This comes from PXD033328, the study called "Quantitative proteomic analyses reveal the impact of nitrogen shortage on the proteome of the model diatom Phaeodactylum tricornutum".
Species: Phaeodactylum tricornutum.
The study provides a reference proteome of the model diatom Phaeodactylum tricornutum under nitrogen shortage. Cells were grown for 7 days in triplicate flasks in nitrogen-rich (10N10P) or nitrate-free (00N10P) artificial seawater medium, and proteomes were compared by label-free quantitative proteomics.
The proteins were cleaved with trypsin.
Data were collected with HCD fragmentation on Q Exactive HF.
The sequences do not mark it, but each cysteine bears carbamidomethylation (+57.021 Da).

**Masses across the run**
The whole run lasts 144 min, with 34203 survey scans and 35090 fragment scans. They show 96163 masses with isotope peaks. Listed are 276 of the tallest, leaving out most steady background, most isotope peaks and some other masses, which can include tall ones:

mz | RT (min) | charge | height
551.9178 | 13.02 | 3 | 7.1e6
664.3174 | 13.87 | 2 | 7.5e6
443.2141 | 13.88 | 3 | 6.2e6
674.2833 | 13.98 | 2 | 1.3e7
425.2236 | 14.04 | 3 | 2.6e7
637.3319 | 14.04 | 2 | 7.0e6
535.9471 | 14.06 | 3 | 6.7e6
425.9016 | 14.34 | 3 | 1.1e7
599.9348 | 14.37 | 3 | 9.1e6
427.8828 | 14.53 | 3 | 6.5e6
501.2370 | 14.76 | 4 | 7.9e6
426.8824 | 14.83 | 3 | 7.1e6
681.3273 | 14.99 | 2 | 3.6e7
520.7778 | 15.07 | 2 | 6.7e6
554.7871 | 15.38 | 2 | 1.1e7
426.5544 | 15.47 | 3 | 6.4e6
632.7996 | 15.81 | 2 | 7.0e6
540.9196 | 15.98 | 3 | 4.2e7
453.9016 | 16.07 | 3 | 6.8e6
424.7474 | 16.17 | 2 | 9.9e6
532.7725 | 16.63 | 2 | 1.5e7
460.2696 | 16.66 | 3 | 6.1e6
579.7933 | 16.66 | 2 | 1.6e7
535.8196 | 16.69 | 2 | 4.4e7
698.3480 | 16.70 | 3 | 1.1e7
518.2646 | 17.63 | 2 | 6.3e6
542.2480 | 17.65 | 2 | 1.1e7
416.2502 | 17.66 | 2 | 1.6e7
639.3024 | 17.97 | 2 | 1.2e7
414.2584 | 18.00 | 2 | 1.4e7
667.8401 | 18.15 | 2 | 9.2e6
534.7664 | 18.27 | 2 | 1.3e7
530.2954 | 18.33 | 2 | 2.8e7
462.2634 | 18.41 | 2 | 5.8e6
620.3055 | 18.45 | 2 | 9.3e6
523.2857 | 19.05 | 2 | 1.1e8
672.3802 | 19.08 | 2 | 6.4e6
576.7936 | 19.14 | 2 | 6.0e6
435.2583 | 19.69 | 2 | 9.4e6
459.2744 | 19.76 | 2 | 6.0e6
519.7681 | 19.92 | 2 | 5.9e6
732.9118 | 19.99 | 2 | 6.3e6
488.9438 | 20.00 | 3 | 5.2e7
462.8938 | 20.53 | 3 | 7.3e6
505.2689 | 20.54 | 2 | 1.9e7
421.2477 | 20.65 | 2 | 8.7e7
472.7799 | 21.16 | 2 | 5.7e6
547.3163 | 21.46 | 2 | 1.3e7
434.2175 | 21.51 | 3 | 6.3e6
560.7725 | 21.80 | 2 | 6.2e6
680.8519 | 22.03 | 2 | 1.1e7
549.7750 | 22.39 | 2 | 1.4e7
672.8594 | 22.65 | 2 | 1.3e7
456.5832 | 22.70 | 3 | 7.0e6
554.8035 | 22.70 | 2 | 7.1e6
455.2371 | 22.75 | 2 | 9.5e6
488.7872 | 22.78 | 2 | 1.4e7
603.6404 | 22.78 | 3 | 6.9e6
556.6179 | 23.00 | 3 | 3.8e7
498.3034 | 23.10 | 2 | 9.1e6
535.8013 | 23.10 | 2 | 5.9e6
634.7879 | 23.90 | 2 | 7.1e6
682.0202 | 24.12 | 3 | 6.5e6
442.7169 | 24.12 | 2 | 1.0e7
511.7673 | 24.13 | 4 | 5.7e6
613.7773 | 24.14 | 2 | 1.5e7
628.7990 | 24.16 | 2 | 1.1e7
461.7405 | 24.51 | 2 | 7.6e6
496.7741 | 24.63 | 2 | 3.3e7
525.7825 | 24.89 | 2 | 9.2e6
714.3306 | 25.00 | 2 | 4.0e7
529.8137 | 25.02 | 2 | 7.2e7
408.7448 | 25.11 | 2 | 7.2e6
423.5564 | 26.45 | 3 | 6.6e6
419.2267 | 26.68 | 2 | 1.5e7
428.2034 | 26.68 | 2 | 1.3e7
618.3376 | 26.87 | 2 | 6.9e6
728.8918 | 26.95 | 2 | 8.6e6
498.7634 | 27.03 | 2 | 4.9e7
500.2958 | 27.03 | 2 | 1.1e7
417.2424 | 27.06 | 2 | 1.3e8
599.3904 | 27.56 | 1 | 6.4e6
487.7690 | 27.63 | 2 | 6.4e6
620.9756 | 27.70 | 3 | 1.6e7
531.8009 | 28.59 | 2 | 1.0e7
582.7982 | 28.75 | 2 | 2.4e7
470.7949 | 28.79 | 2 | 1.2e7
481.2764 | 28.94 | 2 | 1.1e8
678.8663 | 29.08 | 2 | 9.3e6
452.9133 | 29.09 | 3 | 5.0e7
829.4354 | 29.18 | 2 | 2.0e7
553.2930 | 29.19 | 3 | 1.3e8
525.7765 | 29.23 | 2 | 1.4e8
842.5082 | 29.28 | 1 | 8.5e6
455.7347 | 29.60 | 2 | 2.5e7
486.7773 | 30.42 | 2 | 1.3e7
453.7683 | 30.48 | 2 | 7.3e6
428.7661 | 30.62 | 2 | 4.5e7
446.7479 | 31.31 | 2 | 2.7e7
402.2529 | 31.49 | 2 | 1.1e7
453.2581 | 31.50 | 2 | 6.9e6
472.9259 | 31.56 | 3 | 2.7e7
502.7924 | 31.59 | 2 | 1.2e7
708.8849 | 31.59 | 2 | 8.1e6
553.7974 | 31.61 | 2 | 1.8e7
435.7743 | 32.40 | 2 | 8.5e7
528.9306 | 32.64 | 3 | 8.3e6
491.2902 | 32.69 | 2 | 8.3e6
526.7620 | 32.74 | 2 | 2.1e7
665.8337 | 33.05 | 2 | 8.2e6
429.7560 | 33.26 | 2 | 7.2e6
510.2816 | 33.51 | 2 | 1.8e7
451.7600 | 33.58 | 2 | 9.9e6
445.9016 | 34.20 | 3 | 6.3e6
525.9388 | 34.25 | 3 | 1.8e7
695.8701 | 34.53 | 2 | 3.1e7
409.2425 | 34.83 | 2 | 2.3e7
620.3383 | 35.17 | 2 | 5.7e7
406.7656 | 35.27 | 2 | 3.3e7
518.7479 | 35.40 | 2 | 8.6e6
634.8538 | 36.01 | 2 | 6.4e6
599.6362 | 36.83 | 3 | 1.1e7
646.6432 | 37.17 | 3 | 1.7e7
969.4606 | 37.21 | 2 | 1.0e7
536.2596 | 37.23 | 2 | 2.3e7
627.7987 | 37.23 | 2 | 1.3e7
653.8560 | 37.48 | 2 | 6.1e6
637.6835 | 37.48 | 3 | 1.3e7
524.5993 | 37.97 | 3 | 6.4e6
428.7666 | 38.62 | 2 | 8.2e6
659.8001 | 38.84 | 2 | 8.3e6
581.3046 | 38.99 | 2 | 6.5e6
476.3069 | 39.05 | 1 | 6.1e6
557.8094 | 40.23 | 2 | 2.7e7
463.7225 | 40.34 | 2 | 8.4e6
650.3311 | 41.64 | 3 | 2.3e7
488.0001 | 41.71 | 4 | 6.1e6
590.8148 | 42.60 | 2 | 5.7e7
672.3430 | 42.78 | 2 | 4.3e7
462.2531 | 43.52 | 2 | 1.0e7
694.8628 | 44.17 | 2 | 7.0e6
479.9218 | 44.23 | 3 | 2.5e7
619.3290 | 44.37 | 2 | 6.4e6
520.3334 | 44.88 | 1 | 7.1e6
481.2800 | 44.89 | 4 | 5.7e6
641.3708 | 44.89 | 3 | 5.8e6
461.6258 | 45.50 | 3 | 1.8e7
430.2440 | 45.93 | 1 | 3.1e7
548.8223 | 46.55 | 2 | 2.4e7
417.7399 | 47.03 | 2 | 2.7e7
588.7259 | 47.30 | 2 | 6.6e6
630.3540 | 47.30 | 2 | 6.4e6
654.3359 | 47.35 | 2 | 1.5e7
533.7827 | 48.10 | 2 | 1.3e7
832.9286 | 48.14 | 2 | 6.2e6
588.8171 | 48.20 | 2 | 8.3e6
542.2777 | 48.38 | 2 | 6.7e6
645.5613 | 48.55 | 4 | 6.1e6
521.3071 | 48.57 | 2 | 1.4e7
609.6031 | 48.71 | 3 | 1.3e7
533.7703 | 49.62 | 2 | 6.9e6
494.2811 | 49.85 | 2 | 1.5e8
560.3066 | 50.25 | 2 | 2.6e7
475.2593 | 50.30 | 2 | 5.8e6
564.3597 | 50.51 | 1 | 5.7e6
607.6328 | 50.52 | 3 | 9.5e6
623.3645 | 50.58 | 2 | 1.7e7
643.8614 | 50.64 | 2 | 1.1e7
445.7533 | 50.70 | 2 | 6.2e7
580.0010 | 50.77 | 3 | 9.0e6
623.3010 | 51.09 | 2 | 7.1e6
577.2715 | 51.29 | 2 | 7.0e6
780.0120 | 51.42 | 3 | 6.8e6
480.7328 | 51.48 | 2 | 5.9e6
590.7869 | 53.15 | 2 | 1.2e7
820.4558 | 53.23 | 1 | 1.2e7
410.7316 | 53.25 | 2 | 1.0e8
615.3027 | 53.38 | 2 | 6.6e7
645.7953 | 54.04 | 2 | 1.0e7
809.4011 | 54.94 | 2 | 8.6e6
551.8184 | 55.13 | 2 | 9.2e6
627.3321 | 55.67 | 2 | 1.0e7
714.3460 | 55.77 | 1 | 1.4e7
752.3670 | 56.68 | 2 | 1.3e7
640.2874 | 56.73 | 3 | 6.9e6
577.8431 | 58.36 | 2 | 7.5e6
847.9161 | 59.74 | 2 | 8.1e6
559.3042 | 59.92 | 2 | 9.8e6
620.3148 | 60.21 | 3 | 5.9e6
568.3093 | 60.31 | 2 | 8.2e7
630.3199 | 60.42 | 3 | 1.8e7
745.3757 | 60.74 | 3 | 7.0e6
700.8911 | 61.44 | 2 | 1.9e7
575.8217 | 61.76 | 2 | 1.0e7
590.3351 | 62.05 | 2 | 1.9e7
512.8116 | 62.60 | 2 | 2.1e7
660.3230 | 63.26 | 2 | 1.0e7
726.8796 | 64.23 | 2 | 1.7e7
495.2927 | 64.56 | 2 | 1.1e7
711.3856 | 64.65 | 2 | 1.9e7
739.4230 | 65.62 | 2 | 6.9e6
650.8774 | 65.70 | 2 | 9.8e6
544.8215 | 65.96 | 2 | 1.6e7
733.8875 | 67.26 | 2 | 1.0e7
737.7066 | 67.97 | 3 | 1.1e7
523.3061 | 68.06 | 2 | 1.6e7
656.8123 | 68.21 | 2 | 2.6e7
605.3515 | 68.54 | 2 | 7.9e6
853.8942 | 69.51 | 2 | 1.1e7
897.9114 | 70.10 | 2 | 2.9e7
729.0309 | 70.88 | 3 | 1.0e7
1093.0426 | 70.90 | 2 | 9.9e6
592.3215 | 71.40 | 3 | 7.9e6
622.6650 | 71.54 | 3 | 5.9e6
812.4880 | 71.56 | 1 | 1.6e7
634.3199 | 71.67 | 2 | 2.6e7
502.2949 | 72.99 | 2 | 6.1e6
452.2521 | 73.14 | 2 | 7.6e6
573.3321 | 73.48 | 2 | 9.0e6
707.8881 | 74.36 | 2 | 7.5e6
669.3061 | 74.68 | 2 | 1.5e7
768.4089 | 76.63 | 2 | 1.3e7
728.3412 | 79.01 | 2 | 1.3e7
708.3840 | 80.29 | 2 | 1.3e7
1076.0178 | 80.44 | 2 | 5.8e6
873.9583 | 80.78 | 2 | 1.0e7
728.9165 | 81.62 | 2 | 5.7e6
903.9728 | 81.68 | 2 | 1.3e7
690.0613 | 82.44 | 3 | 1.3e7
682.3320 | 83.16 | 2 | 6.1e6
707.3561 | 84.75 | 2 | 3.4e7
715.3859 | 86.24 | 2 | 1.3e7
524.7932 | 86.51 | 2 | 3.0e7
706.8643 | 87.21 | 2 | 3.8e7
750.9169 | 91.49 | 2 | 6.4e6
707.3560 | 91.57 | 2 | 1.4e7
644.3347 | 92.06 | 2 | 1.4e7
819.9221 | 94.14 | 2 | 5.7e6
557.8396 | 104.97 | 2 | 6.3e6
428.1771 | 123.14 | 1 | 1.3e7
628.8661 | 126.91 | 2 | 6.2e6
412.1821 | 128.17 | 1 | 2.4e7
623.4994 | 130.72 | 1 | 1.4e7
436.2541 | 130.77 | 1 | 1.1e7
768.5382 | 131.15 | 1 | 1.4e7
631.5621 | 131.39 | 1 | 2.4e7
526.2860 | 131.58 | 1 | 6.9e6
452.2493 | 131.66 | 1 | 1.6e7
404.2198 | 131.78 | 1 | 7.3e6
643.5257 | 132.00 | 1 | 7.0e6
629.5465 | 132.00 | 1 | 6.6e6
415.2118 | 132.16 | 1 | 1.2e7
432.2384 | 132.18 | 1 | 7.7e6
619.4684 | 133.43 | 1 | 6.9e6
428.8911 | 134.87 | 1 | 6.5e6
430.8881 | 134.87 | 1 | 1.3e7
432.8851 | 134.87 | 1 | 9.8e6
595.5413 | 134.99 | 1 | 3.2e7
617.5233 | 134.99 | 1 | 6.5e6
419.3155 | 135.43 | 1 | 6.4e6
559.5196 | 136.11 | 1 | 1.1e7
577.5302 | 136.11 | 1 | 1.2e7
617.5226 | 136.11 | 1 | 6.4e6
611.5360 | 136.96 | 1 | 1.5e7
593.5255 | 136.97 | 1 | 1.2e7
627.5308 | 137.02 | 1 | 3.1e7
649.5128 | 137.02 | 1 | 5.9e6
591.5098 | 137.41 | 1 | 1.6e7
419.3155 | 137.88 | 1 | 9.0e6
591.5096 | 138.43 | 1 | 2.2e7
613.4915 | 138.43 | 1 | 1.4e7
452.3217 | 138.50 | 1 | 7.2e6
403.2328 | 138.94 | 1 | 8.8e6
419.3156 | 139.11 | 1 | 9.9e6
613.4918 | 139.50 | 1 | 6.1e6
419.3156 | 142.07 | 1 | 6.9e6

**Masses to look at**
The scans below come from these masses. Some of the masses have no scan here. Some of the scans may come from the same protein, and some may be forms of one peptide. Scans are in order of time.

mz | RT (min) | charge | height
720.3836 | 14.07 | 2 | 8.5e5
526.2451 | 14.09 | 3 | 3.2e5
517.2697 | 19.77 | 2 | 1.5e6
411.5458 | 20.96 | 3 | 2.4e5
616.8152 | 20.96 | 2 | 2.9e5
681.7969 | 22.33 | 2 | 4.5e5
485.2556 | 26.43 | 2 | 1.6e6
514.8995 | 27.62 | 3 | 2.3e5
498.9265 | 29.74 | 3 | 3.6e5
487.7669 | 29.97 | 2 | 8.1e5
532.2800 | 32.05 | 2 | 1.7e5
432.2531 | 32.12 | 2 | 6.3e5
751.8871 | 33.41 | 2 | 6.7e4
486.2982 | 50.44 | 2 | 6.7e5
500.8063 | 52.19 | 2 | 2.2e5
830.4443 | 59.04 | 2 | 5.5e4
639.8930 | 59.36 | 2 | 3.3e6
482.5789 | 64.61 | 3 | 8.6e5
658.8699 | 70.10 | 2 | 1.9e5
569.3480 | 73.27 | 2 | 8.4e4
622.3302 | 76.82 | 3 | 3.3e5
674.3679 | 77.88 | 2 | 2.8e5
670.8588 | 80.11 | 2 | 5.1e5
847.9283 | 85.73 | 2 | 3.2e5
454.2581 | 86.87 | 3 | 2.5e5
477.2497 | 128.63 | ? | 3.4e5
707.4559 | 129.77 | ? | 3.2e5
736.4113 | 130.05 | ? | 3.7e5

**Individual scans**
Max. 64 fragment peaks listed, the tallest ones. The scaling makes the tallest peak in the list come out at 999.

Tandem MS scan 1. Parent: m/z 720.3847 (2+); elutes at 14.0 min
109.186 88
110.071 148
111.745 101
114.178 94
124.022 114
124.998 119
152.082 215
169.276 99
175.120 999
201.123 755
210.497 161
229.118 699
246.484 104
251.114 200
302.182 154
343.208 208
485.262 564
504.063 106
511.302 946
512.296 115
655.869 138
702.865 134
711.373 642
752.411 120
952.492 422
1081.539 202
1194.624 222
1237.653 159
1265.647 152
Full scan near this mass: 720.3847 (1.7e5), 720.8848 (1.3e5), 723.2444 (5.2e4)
Assigned peaks:
175.120  y1
201.123  a2
229.118  b2
343.208  y3
485.262  y9++
511.302  y5
655.869  y12++
711.373  precursor-H2O++
952.492  y9-NH3
1081.539  y10-NH3
1194.624  b11
1237.653  a12
1265.647  b12
Likeliest peptide: EVLESNTRPAPAR (99%)
From: Large ribosomal subunit protein uL10-like insertion domain-containing protein (PTTT1_LOCUS16988, A0A8J9X1H6)

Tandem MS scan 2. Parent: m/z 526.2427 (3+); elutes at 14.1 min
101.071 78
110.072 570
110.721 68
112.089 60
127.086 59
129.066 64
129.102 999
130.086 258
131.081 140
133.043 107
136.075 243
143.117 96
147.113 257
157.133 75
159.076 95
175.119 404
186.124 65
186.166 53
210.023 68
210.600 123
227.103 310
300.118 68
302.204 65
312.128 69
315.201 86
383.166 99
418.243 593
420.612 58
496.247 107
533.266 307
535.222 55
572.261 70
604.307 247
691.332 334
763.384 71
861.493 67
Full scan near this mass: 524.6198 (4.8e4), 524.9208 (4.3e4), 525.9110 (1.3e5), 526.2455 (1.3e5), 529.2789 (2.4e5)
Assigned peaks:
110.072  H immonium
131.081  int(AS-CO)
133.043  C(cam) immonium
159.076  int(AS)
175.119  y1
312.128  b3
383.166  b4
418.243  y4
496.247  b5
533.266  y5
604.307  y6
691.332  y7
Likeliest peptide: SSHALCASASADGSVR via the M+1 peak (99%)
From: WDR5-like beta-propeller domain-containing protein (PTTT1_LOCUS30766, A0A8J9X8D3)

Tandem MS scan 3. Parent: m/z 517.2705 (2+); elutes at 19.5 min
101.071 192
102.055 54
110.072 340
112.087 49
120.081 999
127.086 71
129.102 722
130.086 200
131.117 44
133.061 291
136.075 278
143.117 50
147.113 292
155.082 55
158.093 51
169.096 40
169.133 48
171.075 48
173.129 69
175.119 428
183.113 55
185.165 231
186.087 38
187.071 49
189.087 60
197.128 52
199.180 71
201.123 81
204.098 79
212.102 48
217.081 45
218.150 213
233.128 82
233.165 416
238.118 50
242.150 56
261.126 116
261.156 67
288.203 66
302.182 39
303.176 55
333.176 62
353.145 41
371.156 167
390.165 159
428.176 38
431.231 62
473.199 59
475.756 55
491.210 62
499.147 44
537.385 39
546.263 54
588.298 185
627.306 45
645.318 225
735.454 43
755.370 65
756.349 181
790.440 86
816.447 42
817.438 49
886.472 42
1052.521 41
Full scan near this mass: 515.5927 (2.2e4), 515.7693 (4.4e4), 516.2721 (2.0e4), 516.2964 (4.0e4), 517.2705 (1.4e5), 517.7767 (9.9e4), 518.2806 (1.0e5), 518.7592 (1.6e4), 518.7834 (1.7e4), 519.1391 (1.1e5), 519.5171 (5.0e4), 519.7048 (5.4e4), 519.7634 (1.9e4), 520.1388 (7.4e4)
Assigned peaks:
101.071  Q immonium
120.081  F immonium
129.102  y1-H2O
130.086  y1-NH3
147.113  y1
201.123  y2-NH3
212.102  int(GPG)
218.150  y2
233.165  a2
261.156  b2
333.176  y3
371.156  int(PGTD)
588.298  y6
627.306  y7-H2O
645.318  y7
755.370  y8-H2O
756.349  y8-NH3
Likeliest peptide: FLQGPGTDAK (99%)
From: PAS domain-containing protein (PHATRDRAFT_15977, B7GAN3)

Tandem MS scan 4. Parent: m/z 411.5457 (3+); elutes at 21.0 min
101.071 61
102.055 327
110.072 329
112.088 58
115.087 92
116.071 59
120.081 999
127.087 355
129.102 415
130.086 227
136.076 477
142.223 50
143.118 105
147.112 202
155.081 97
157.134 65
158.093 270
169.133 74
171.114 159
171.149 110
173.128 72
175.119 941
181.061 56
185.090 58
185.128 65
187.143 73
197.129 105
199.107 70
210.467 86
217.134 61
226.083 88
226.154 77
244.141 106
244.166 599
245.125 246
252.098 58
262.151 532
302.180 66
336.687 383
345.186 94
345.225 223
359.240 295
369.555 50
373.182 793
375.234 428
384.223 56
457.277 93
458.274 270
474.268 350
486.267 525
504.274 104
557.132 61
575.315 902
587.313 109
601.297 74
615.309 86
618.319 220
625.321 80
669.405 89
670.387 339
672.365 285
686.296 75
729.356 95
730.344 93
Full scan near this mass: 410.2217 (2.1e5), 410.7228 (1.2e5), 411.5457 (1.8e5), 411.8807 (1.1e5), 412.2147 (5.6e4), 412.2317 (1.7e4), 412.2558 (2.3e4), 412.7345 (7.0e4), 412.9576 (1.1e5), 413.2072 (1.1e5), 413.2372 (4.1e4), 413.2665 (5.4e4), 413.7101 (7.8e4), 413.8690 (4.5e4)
Assigned peaks:
102.055  E immonium
112.088  R-NH3 immonium
158.093  y1-NH3
175.119  y1
244.141  b2
245.125  y2-NH3
262.151  y2
345.186  a3
373.182  b3
375.234  y3
458.274  a4
486.267  b4
504.274  y4
587.313  a5
601.297  y5-NH3
615.309  b5
618.319  y5
729.356  b6
730.344  y6-NH3
Likeliest peptide: RSELENELSR (99%)
From: Uncharacterized protein (PTTT1_LOCUS34328, A0A8J9X4E2)

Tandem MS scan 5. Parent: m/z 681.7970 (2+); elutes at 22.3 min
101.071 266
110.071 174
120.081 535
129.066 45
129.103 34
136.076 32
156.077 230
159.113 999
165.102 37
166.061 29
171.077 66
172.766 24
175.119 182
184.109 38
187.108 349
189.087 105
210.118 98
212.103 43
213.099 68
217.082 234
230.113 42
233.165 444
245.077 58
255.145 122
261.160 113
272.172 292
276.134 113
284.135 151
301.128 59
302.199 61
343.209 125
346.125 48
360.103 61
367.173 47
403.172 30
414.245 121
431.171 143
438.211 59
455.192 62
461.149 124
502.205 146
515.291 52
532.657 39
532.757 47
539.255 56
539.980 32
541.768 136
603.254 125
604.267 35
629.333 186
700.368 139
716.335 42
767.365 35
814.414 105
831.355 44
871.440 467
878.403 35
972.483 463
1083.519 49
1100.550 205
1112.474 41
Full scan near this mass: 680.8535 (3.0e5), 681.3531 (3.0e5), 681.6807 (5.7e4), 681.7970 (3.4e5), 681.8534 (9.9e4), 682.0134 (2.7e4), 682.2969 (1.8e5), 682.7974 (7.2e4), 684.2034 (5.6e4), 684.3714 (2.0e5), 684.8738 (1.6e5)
Assigned peaks:
110.071  H immonium
156.077  y1
159.113  a2
187.108  b2
213.099  y2
284.135  y3
346.125  int(TDE)
360.103  int(DED)
367.173  y4-CH4SO
431.171  y4
438.211  y5-CH4SO
461.149  int(TDED)
502.205  y5
539.255  y6-CH4SO
603.254  y6
716.335  y7
767.365  y8-CH4SO
Likeliest peptide: SVTDEDLTAM[Oxidation]AGH (99%)
From: Photosystem II extrinsic protein V (psbV, A0T0C6)

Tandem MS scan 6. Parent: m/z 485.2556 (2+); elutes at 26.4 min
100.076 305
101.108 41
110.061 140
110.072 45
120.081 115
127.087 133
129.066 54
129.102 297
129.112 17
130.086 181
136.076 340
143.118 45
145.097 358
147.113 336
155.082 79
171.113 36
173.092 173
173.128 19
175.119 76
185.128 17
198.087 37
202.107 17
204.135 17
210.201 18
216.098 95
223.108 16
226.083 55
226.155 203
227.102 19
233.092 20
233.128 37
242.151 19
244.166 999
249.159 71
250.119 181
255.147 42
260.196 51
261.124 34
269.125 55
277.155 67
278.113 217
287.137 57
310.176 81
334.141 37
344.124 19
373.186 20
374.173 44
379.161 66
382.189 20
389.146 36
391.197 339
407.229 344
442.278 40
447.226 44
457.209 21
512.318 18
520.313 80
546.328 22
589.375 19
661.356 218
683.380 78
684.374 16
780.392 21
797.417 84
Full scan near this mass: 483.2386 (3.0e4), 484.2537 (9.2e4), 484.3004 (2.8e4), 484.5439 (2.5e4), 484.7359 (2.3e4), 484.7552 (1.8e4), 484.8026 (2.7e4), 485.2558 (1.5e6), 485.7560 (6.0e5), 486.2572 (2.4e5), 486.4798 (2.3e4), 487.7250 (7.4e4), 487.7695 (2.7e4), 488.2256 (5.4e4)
Assigned peaks:
101.108  K immonium
129.102  y1-H2O
130.086  y1-NH3
136.076  Y immonium
145.097  a2
147.113  y1
155.082  b2-H2O
173.092  b2
198.087  int(TN-H2O)
216.098  int(TN)
226.155  y2-H2O
233.128  int(YP-CO)
244.166  y2
249.159  int(YL-CO)
250.119  int(NY-CO)
261.124  int(YP)
269.125  b3-H2O
277.155  int(YL)
278.113  int(NY)
287.137  b3
379.161  int(TNY)
391.197  int(NYL)
407.229  y3
520.313  y4
683.380  y5
780.392  y6-NH3
797.417  y6
Likeliest peptide: ATNYLYPK (99%)
From: Stearoyl-ACP desaturase (SAD, A0A1P8BJV2)

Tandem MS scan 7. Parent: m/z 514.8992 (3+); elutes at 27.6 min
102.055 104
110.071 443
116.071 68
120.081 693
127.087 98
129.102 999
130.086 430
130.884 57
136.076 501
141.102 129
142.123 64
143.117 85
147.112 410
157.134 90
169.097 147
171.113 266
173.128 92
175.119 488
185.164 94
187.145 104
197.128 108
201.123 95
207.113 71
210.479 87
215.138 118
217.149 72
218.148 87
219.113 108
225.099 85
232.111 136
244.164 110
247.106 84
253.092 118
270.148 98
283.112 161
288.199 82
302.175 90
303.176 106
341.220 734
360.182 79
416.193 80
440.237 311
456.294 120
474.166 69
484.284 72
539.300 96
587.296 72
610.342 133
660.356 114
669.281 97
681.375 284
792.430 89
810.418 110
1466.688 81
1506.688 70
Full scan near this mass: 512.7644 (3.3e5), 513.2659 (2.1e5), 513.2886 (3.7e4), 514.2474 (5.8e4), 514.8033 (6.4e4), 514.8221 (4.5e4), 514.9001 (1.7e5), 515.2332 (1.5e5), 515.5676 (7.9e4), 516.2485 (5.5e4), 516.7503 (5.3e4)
Assigned peaks:
102.055  E immonium
110.071  H immonium
136.076  Y immonium
175.119  y1
247.106  b2-CH4SO
283.112  a2
303.176  y2
440.237  y3
474.166  b3
539.300  y4
610.342  y5
681.375  y6
810.418  y7
Likeliest peptide: M[Oxidation]YYCVEAAVHQR (99%)
From: 40S ribosomal protein S26 (PTTT1_LOCUS31179, A0A8J9X8G4)

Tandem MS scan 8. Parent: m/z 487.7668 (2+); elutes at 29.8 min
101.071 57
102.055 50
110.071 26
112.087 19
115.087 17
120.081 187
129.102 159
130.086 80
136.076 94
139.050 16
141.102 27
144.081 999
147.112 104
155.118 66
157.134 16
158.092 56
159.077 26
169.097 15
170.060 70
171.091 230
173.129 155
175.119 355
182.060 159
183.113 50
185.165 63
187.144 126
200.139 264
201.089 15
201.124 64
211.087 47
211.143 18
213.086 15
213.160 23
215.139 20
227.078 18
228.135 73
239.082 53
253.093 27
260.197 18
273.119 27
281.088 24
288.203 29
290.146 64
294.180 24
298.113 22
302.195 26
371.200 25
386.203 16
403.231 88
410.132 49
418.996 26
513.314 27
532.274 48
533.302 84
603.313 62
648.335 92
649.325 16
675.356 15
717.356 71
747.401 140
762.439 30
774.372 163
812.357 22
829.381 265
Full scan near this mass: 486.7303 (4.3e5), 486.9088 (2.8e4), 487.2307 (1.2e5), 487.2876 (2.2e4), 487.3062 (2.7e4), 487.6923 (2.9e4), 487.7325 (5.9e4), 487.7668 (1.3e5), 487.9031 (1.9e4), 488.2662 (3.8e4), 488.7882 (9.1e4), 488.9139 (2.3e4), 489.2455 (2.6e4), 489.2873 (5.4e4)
Assigned peaks:
112.087  R-NH3 immonium
158.092  y1-NH3
175.119  y1
200.139  a2
228.135  b2
288.203  y2
533.302  y5
648.335  y6
747.401  y7
Likeliest peptide: NIVDASSLR (75%)
From: 40S ribosomal protein S26 (PTTT1_LOCUS31179, A0A8J9X8G4), if the peptide is right

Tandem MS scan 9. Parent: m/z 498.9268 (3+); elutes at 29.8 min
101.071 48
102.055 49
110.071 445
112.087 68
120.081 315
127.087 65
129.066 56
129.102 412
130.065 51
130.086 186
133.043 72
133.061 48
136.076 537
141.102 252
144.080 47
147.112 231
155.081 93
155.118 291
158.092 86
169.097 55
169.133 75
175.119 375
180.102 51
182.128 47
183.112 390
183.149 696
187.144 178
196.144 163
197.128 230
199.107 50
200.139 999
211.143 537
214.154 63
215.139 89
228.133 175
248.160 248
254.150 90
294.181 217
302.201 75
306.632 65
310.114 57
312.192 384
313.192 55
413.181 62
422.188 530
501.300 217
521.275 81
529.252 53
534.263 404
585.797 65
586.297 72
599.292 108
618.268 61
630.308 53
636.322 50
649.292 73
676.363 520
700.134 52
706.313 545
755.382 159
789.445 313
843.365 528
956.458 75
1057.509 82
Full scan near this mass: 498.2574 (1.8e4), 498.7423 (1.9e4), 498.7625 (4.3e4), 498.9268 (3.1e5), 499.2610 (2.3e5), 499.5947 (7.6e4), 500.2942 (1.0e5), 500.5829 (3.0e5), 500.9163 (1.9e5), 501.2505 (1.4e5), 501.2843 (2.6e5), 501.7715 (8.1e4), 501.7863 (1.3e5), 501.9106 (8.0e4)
Assigned peaks:
110.071  H immonium
112.087  R-NH3 immonium
158.092  y1-NH3
175.119  y1
200.139  a2
228.133  b2
294.181  int(PLT-H2O)
310.114  int(HGD)
312.192  int(PLT)
413.181  y8-H2O++
422.188  y8++
529.252  y10++
534.263  y5
585.797  y11++
586.297  y11++ M+1
649.292  y6
706.313  y7
843.365  y8
956.458  y9
1057.509  y10
Likeliest peptide: NLPLTIHGDGSNTR (99%)
From: NAD(P)-binding domain-containing protein (PHATRDRAFT_47152, B7G2N7)

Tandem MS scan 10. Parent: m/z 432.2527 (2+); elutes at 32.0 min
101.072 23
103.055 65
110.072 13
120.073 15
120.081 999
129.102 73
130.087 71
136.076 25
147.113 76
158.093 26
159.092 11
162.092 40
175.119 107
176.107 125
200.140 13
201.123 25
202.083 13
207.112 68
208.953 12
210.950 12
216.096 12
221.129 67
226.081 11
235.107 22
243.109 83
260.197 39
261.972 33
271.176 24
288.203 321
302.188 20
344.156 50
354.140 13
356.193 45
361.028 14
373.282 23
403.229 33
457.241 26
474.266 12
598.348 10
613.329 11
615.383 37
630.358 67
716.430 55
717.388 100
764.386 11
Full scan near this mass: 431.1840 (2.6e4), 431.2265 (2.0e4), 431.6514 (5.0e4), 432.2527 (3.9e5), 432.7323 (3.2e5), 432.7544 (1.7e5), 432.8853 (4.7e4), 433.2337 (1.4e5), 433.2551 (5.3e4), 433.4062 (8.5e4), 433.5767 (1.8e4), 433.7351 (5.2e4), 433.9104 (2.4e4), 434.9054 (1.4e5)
Assigned peaks:
101.072  Q immonium
120.081  F immonium
129.102  y1-H2O
130.087  y1-NH3
147.113  y1
216.096  int(TN)
221.129  a2
243.109  int(NQ)
260.197  y2
344.156  int(TNQ)
356.193  int(NQL)
373.282  y3
457.241  int(TNQL)
615.383  y5
716.430  y6
717.388  b6
Likeliest peptide: FTNQLLK (98%)
From: NAD(P)-binding domain-containing protein (PHATRDRAFT_47152, B7G2N7)

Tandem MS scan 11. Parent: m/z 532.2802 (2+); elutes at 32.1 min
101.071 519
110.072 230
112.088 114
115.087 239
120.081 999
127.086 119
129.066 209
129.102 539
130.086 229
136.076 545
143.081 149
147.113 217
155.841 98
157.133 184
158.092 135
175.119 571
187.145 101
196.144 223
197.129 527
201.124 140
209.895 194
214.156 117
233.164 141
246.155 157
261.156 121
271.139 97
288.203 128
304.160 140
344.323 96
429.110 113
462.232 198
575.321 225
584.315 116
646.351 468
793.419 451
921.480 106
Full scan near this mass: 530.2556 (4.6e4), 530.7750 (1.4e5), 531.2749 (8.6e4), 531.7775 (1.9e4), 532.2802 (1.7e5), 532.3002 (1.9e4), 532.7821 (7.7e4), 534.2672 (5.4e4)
Assigned peaks:
101.071  Q immonium
112.088  R-NH3 immonium
115.087  a2
120.081  F immonium
143.081  b2
158.092  y1-NH3
175.119  y1
201.124  int(LS)
246.155  y2
271.139  b3
462.232  y4
584.315  b6-H2O
646.351  y6
793.419  y7
921.480  y8
Likeliest peptide: AAQFALSEAR (99%)
From: Uncharacterized protein (PHATRDRAFT_39714, B7G9F1)

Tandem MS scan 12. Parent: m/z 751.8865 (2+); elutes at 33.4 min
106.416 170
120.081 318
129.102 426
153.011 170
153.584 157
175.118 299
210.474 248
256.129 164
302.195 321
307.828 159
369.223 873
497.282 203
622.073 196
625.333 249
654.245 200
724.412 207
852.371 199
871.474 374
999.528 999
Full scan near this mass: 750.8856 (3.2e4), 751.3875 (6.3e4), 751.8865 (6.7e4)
Assigned peaks: -
Likeliest peptide: no reliable match

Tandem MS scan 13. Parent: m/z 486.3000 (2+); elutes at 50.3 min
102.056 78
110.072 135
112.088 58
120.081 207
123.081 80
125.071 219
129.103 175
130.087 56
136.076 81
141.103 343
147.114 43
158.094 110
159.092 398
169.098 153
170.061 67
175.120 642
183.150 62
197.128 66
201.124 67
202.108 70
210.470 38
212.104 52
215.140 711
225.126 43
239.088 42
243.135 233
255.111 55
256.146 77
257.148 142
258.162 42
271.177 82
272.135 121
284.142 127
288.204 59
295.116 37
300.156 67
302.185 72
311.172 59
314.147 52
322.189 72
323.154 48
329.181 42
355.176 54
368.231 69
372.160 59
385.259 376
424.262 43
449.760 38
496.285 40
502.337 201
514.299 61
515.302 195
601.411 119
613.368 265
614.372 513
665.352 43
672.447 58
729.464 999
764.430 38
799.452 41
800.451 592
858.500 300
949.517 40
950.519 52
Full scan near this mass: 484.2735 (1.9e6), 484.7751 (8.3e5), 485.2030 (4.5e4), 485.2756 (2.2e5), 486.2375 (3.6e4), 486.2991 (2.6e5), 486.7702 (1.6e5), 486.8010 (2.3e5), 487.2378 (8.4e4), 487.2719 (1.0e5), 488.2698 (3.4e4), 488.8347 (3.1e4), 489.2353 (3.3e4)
Assigned peaks:
102.056  E immonium
112.088  R-NH3 immonium
158.094  y1-NH3
175.120  y1
215.140  a2
225.126  b2-H2O
243.135  b2
271.177  y2-NH3
288.204  y2
300.156  b3
329.181  int(GAVT)
502.337  y4
601.411  y5
672.447  y6
729.464  y7
858.500  y8
Likeliest peptide: LEGAVTLLR (99%)
From: PX domain-containing protein (PHATRDRAFT_45401, B7FXK1)

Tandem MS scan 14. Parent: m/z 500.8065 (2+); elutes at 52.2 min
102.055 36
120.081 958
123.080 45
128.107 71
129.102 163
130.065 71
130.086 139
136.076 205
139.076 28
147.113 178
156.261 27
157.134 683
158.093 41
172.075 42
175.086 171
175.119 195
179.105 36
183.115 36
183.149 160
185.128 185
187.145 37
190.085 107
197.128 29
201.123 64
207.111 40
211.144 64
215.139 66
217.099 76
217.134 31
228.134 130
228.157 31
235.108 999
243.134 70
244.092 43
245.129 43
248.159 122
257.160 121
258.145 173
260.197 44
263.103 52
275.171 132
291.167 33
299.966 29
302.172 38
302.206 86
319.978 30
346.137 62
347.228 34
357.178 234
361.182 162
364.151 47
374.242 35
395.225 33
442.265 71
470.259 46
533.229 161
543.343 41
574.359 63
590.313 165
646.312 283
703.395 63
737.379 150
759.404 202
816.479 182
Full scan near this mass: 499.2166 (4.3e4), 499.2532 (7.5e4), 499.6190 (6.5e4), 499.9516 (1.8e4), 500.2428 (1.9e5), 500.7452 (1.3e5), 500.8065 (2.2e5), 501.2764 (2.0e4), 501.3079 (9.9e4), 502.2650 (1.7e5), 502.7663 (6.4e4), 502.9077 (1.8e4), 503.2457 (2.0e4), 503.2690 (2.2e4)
Assigned peaks:
102.055  E immonium
129.102  y1-H2O
130.086  y1-NH3
147.113  y1
157.134  a2
185.128  b2
248.159  y2
347.228  y3
357.178  int(LEN)
470.259  int(ILEN)
574.359  y5
703.395  y6
816.479  y7
Likeliest peptide: AILENLVTK (99%)
From: Regulatory proteasome non-atpase subunit 9 (RPN9, B7FXG8)

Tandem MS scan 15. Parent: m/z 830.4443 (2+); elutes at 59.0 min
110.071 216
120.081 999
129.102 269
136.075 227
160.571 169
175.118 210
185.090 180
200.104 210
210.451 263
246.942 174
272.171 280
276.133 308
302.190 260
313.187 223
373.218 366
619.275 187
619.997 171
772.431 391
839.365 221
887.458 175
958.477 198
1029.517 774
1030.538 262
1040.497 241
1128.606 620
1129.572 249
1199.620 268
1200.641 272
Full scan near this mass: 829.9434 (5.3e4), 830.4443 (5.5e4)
Assigned peaks:
120.081  F immonium
175.118  y1
276.133  int(FQ)
313.187  int(AVAA)
373.218  y3
772.431  b8
887.458  b9
958.477  y9
1029.517  y10
1128.606  y11
1199.620  y12
Likeliest peptide: LAFQAVAADTAQVPTR via the M+1 peak (95%)
From: Ornithine cyclodeaminase (PTTT1_LOCUS55049, A0A8J9TG47)

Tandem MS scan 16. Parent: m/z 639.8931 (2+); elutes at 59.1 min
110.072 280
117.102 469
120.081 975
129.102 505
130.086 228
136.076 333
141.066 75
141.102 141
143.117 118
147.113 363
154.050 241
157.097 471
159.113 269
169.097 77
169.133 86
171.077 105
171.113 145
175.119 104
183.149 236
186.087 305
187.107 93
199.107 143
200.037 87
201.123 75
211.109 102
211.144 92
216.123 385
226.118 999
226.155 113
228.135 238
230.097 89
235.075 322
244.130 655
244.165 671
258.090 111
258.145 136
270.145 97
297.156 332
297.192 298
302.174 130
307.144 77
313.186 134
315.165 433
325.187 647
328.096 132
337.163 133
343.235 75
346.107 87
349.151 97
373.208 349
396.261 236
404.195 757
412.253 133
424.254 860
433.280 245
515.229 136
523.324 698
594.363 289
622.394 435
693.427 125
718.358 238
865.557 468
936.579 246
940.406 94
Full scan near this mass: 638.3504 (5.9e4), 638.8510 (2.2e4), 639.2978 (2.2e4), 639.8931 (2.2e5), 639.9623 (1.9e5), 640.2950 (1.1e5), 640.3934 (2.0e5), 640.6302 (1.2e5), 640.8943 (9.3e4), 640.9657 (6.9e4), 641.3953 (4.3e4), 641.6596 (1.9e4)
Assigned peaks:
129.102  a2
130.086  y1-NH3
147.113  y1
157.097  b2
226.118  b3-H2O
226.155  y2-H2O
244.130  b3
244.165  y2
258.145  int(SVA)
313.186  int(NVV)
315.165  int(GSVA)
325.187  b4-H2O
343.235  y3
412.253  int(NVVV)
424.254  int(PINV)
433.280  y8++
523.324  int(PINVV)
622.394  int(PINVVV)
865.557  y8
936.579  y9
Likeliest peptide: VGSVAPINVVVPK (99%)
From: Large ribosomal subunit protein uL10-like insertion domain-containing protein (PTTT1_LOCUS16988, A0A8J9X1H6)

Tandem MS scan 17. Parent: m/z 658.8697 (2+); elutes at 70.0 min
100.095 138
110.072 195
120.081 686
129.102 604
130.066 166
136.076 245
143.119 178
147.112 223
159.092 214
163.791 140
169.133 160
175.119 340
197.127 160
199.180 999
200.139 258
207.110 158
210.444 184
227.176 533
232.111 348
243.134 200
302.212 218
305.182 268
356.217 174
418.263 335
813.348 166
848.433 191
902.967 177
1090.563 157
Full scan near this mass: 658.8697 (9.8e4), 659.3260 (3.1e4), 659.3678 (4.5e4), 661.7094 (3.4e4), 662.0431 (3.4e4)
Assigned peaks:
129.102  y1-H2O
147.112  y1
199.180  a2
227.176  b2
305.182  y3
356.217  b3
418.263  y4
848.433  y8
1090.563  y10
Likeliest peptide: ILEITDDVLASK (99%)
From: Large ribosomal subunit protein uL10-like insertion domain-containing protein (PTTT1_LOCUS16988, A0A8J9X1H6)

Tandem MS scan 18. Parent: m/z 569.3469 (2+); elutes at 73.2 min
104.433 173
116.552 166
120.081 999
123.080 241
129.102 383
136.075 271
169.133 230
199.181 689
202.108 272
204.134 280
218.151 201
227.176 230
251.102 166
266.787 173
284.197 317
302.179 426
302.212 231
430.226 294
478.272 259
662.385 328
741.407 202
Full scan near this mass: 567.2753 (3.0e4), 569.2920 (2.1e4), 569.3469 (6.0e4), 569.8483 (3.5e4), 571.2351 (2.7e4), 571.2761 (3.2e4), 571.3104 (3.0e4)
Assigned peaks:
129.102  y1-H2O
199.181  a2
204.134  y2
227.176  b2
284.197  b3
430.226  y4
741.407  y7
Likeliest peptide: ILGLPITPEGK (99%)
From: ADP,ATP carrier protein (PTTT1_LOCUS27470, A0A8J9S6X2)

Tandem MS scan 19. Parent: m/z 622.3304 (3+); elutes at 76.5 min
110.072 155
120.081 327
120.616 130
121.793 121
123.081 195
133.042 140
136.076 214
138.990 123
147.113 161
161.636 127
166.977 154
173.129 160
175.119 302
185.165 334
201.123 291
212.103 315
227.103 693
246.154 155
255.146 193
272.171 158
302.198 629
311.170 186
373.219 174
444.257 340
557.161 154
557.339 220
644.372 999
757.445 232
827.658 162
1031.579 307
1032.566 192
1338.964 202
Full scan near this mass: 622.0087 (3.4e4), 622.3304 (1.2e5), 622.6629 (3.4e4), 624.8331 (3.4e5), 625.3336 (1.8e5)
Assigned peaks:
175.119  y1
255.146  y2-NH3
272.171  y2
311.170  int(PNV)
373.219  y3
444.257  y4
557.339  y5
644.372  y6
Likeliest peptide: TNPNVGLDPEALSLATPR (90%)
From: Photosystem II extrinsic protein V (psbV, A0T0C6)

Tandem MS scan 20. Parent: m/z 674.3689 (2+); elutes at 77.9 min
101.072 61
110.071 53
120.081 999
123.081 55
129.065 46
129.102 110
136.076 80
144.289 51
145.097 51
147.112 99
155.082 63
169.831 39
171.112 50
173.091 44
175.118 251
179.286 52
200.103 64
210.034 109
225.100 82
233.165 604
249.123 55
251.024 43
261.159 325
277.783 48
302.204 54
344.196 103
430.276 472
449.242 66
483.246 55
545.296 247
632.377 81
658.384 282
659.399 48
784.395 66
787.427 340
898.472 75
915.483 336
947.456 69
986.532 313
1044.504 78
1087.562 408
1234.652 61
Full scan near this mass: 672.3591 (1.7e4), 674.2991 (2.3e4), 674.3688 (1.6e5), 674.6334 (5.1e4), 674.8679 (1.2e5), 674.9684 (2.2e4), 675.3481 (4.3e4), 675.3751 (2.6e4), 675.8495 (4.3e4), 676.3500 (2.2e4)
Assigned peaks:
101.072  Q immonium
120.081  F immonium
145.097  int(TA-CO)
155.082  int(TA-H2O)
173.091  int(TA)
175.118  y1
200.103  int(AQ)
233.165  a2
249.123  int(FT)
261.159  b2
344.196  b3-H2O
430.276  y4
449.242  y8-H2O++
545.296  y5
658.384  y6
787.427  y7
898.472  y8-NH3
915.483  y8
986.532  y9
1087.562  y10
1234.652  y11
Likeliest peptide: LFTAQEIDALAR (99%)
From: Methyltransferase domain-containing protein (PHATRDRAFT_41071, B7GD76)

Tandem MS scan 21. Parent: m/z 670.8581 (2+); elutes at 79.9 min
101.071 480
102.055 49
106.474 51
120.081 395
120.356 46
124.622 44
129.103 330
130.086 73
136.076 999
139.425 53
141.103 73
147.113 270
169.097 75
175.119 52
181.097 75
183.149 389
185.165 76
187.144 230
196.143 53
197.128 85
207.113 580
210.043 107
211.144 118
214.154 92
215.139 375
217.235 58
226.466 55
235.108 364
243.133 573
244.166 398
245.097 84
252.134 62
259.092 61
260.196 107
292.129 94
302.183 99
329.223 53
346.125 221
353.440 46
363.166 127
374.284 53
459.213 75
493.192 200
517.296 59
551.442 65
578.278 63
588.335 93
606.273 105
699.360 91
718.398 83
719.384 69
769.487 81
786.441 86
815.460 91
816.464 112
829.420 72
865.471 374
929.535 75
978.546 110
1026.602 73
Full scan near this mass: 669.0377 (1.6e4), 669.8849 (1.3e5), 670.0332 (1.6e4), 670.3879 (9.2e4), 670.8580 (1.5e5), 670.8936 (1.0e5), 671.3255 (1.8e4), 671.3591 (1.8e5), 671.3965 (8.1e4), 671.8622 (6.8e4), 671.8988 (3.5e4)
Assigned peaks:
101.071  Q immonium
102.055  E immonium
120.081  F immonium
129.103  y1-H2O
130.086  y1-NH3
136.076  Y immonium
147.113  y1
207.113  a2
235.108  b2
260.196  y2
346.125  int(SEE)
363.166  b3
493.192  int(FSEE)
718.398  y6
865.471  y7
978.546  y8
Likeliest peptide: AYQIFSEEILK (99%)
From: Stearoyl-ACP desaturase (SAD, A0A1P8BJV2)

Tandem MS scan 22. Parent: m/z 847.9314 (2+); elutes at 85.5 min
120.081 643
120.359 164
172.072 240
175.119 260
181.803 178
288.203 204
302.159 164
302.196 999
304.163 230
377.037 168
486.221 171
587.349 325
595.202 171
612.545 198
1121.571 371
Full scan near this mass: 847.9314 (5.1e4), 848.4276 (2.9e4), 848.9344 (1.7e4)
Assigned peaks:
120.081  F immonium
172.072  b2
175.119  y1
288.203  y2
304.163  int(VGF)
587.349  y5
Likeliest peptide: GNVGFVFTNGDLGEIR (90%)
From: Large ribosomal subunit protein uL10-like insertion domain-containing protein (PTTT1_LOCUS16988, A0A8J9X1H6)

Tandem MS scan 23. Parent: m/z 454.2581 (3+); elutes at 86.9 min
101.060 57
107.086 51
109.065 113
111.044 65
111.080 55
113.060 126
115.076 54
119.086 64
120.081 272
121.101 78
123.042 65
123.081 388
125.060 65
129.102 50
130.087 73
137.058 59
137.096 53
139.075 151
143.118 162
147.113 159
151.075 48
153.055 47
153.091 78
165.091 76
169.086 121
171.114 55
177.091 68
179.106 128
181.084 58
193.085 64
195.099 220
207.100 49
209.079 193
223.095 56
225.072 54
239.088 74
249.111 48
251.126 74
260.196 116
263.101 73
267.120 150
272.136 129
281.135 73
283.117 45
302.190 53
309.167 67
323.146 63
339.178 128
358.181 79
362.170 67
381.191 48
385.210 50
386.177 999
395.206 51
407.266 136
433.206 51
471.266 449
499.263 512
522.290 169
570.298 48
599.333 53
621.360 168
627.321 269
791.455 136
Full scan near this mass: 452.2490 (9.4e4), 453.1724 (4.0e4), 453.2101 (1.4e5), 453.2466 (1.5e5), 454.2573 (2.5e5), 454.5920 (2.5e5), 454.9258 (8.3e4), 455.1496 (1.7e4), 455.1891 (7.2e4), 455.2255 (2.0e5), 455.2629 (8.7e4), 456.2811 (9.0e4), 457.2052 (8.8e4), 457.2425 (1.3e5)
Assigned peaks:
120.081  F immonium
129.102  y1-H2O
130.087  y1-NH3
143.118  int(GL-CO)
147.113  y1
171.114  int(GL)
260.196  y2
263.101  int(DF)
272.136  b2
358.181  a3
362.170  int(VDF)
385.210  int(GLVD)
386.177  b3
407.266  y3
471.266  a4
499.263  b4
522.290  y4
570.298  b5
621.360  y5
627.321  b6
791.455  y7
Likeliest peptide: RDNIAGLVDFLK (99%)
From: Photosystem II extrinsic protein V (psbV, A0T0C6)

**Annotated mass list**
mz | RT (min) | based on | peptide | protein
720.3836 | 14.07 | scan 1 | EVLESNTRPAPAR | Large ribosomal subunit protein uL10-like insertion domain-containing protein (A0A8J9X1H6)
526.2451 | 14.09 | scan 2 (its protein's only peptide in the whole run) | SSHALCASASADGSVR via the M+1 peak | WDR5-like beta-propeller domain-containing protein (A0A8J9X8D3) (rests on one peptide)
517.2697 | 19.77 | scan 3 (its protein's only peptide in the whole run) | FLQGPGTDAK | PAS domain-containing protein (B7GAN3) (rests on one peptide)
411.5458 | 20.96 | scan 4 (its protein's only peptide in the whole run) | RSELENELSR | Uncharacterized protein (A0A8J9X4E2) (rests on one peptide)
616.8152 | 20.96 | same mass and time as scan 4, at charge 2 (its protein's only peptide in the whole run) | RSELENELSR | Uncharacterized protein (A0A8J9X4E2) (rests on one peptide)
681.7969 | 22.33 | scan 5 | SVTDEDLTAM[Oxidation]AGH | psbV
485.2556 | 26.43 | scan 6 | ATNYLYPK | SAD
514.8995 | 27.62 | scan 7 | M[Oxidation]YYCVEAAVHQR | 40S ribosomal protein S26 (A0A8J9X8G4)
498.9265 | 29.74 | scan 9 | NLPLTIHGDGSNTR | NAD(P)-binding domain-containing protein (B7G2N7)
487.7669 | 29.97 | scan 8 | NIVDASSLR (uncertain) | 40S ribosomal protein S26 (A0A8J9X8G4), if the peptide is right
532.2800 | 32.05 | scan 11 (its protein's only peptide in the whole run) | AAQFALSEAR | Uncharacterized protein (B7G9F1) (rests on one peptide)
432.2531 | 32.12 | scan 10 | FTNQLLK | NAD(P)-binding domain-containing protein (B7G2N7)
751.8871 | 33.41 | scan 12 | not assigned | -
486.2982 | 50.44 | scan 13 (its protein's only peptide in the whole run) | LEGAVTLLR | PX domain-containing protein (B7FXK1) (rests on one peptide)
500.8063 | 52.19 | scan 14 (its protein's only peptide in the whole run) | AILENLVTK | RPN9 (rests on one peptide)
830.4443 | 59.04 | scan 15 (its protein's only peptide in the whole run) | LAFQAVAADTAQVPTR via the M+1 peak | Ornithine cyclodeaminase (A0A8J9TG47) (rests on one peptide)
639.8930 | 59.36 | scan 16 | VGSVAPINVVVPK | Large ribosomal subunit protein uL10-like insertion domain-containing protein (A0A8J9X1H6)
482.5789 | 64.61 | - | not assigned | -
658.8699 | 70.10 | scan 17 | ILEITDDVLASK | Large ribosomal subunit protein uL10-like insertion domain-containing protein (A0A8J9X1H6)
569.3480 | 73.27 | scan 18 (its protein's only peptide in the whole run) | ILGLPITPEGK | ADP,ATP carrier protein (A0A8J9S6X2) (rests on one peptide)
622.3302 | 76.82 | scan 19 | TNPNVGLDPEALSLATPR | psbV
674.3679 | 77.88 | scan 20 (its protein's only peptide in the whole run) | LFTAQEIDALAR | Methyltransferase domain-containing protein (B7GD76) (rests on one peptide)
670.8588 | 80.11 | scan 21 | AYQIFSEEILK | SAD
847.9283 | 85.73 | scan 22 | GNVGFVFTNGDLGEIR | Large ribosomal subunit protein uL10-like insertion domain-containing protein (A0A8J9X1H6)
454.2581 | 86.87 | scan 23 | RDNIAGLVDFLK | psbV
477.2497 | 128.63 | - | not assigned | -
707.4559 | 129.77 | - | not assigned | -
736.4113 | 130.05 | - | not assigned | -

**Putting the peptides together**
- Scans 1, 16, 17 and 22: 4 peptides of Large ribosomal subunit protein uL10-like insertion domain-containing protein (PTTT1_LOCUS16988, A0A8J9X1H6). These scans cover residues 84-125 and 203-214 of its 273 residues.
- Scans 5, 19 and 23: 3 peptides of Photosystem II extrinsic protein V (psbV, A0T0C6). These scans cover residues 74-103 and 132-144 of its 163 residues.
- Scans 6 and 21: 2 peptides of Stearoyl-ACP desaturase (SAD, A0A1P8BJV2). These scans cover residues 69-76 and 277-287 of its 408 residues.
- Scans 9 and 10: 2 peptides of NAD(P)-binding domain-containing protein (PHATRDRAFT_47152, B7G2N7). These scans cover residues 277-297 of its 437 residues.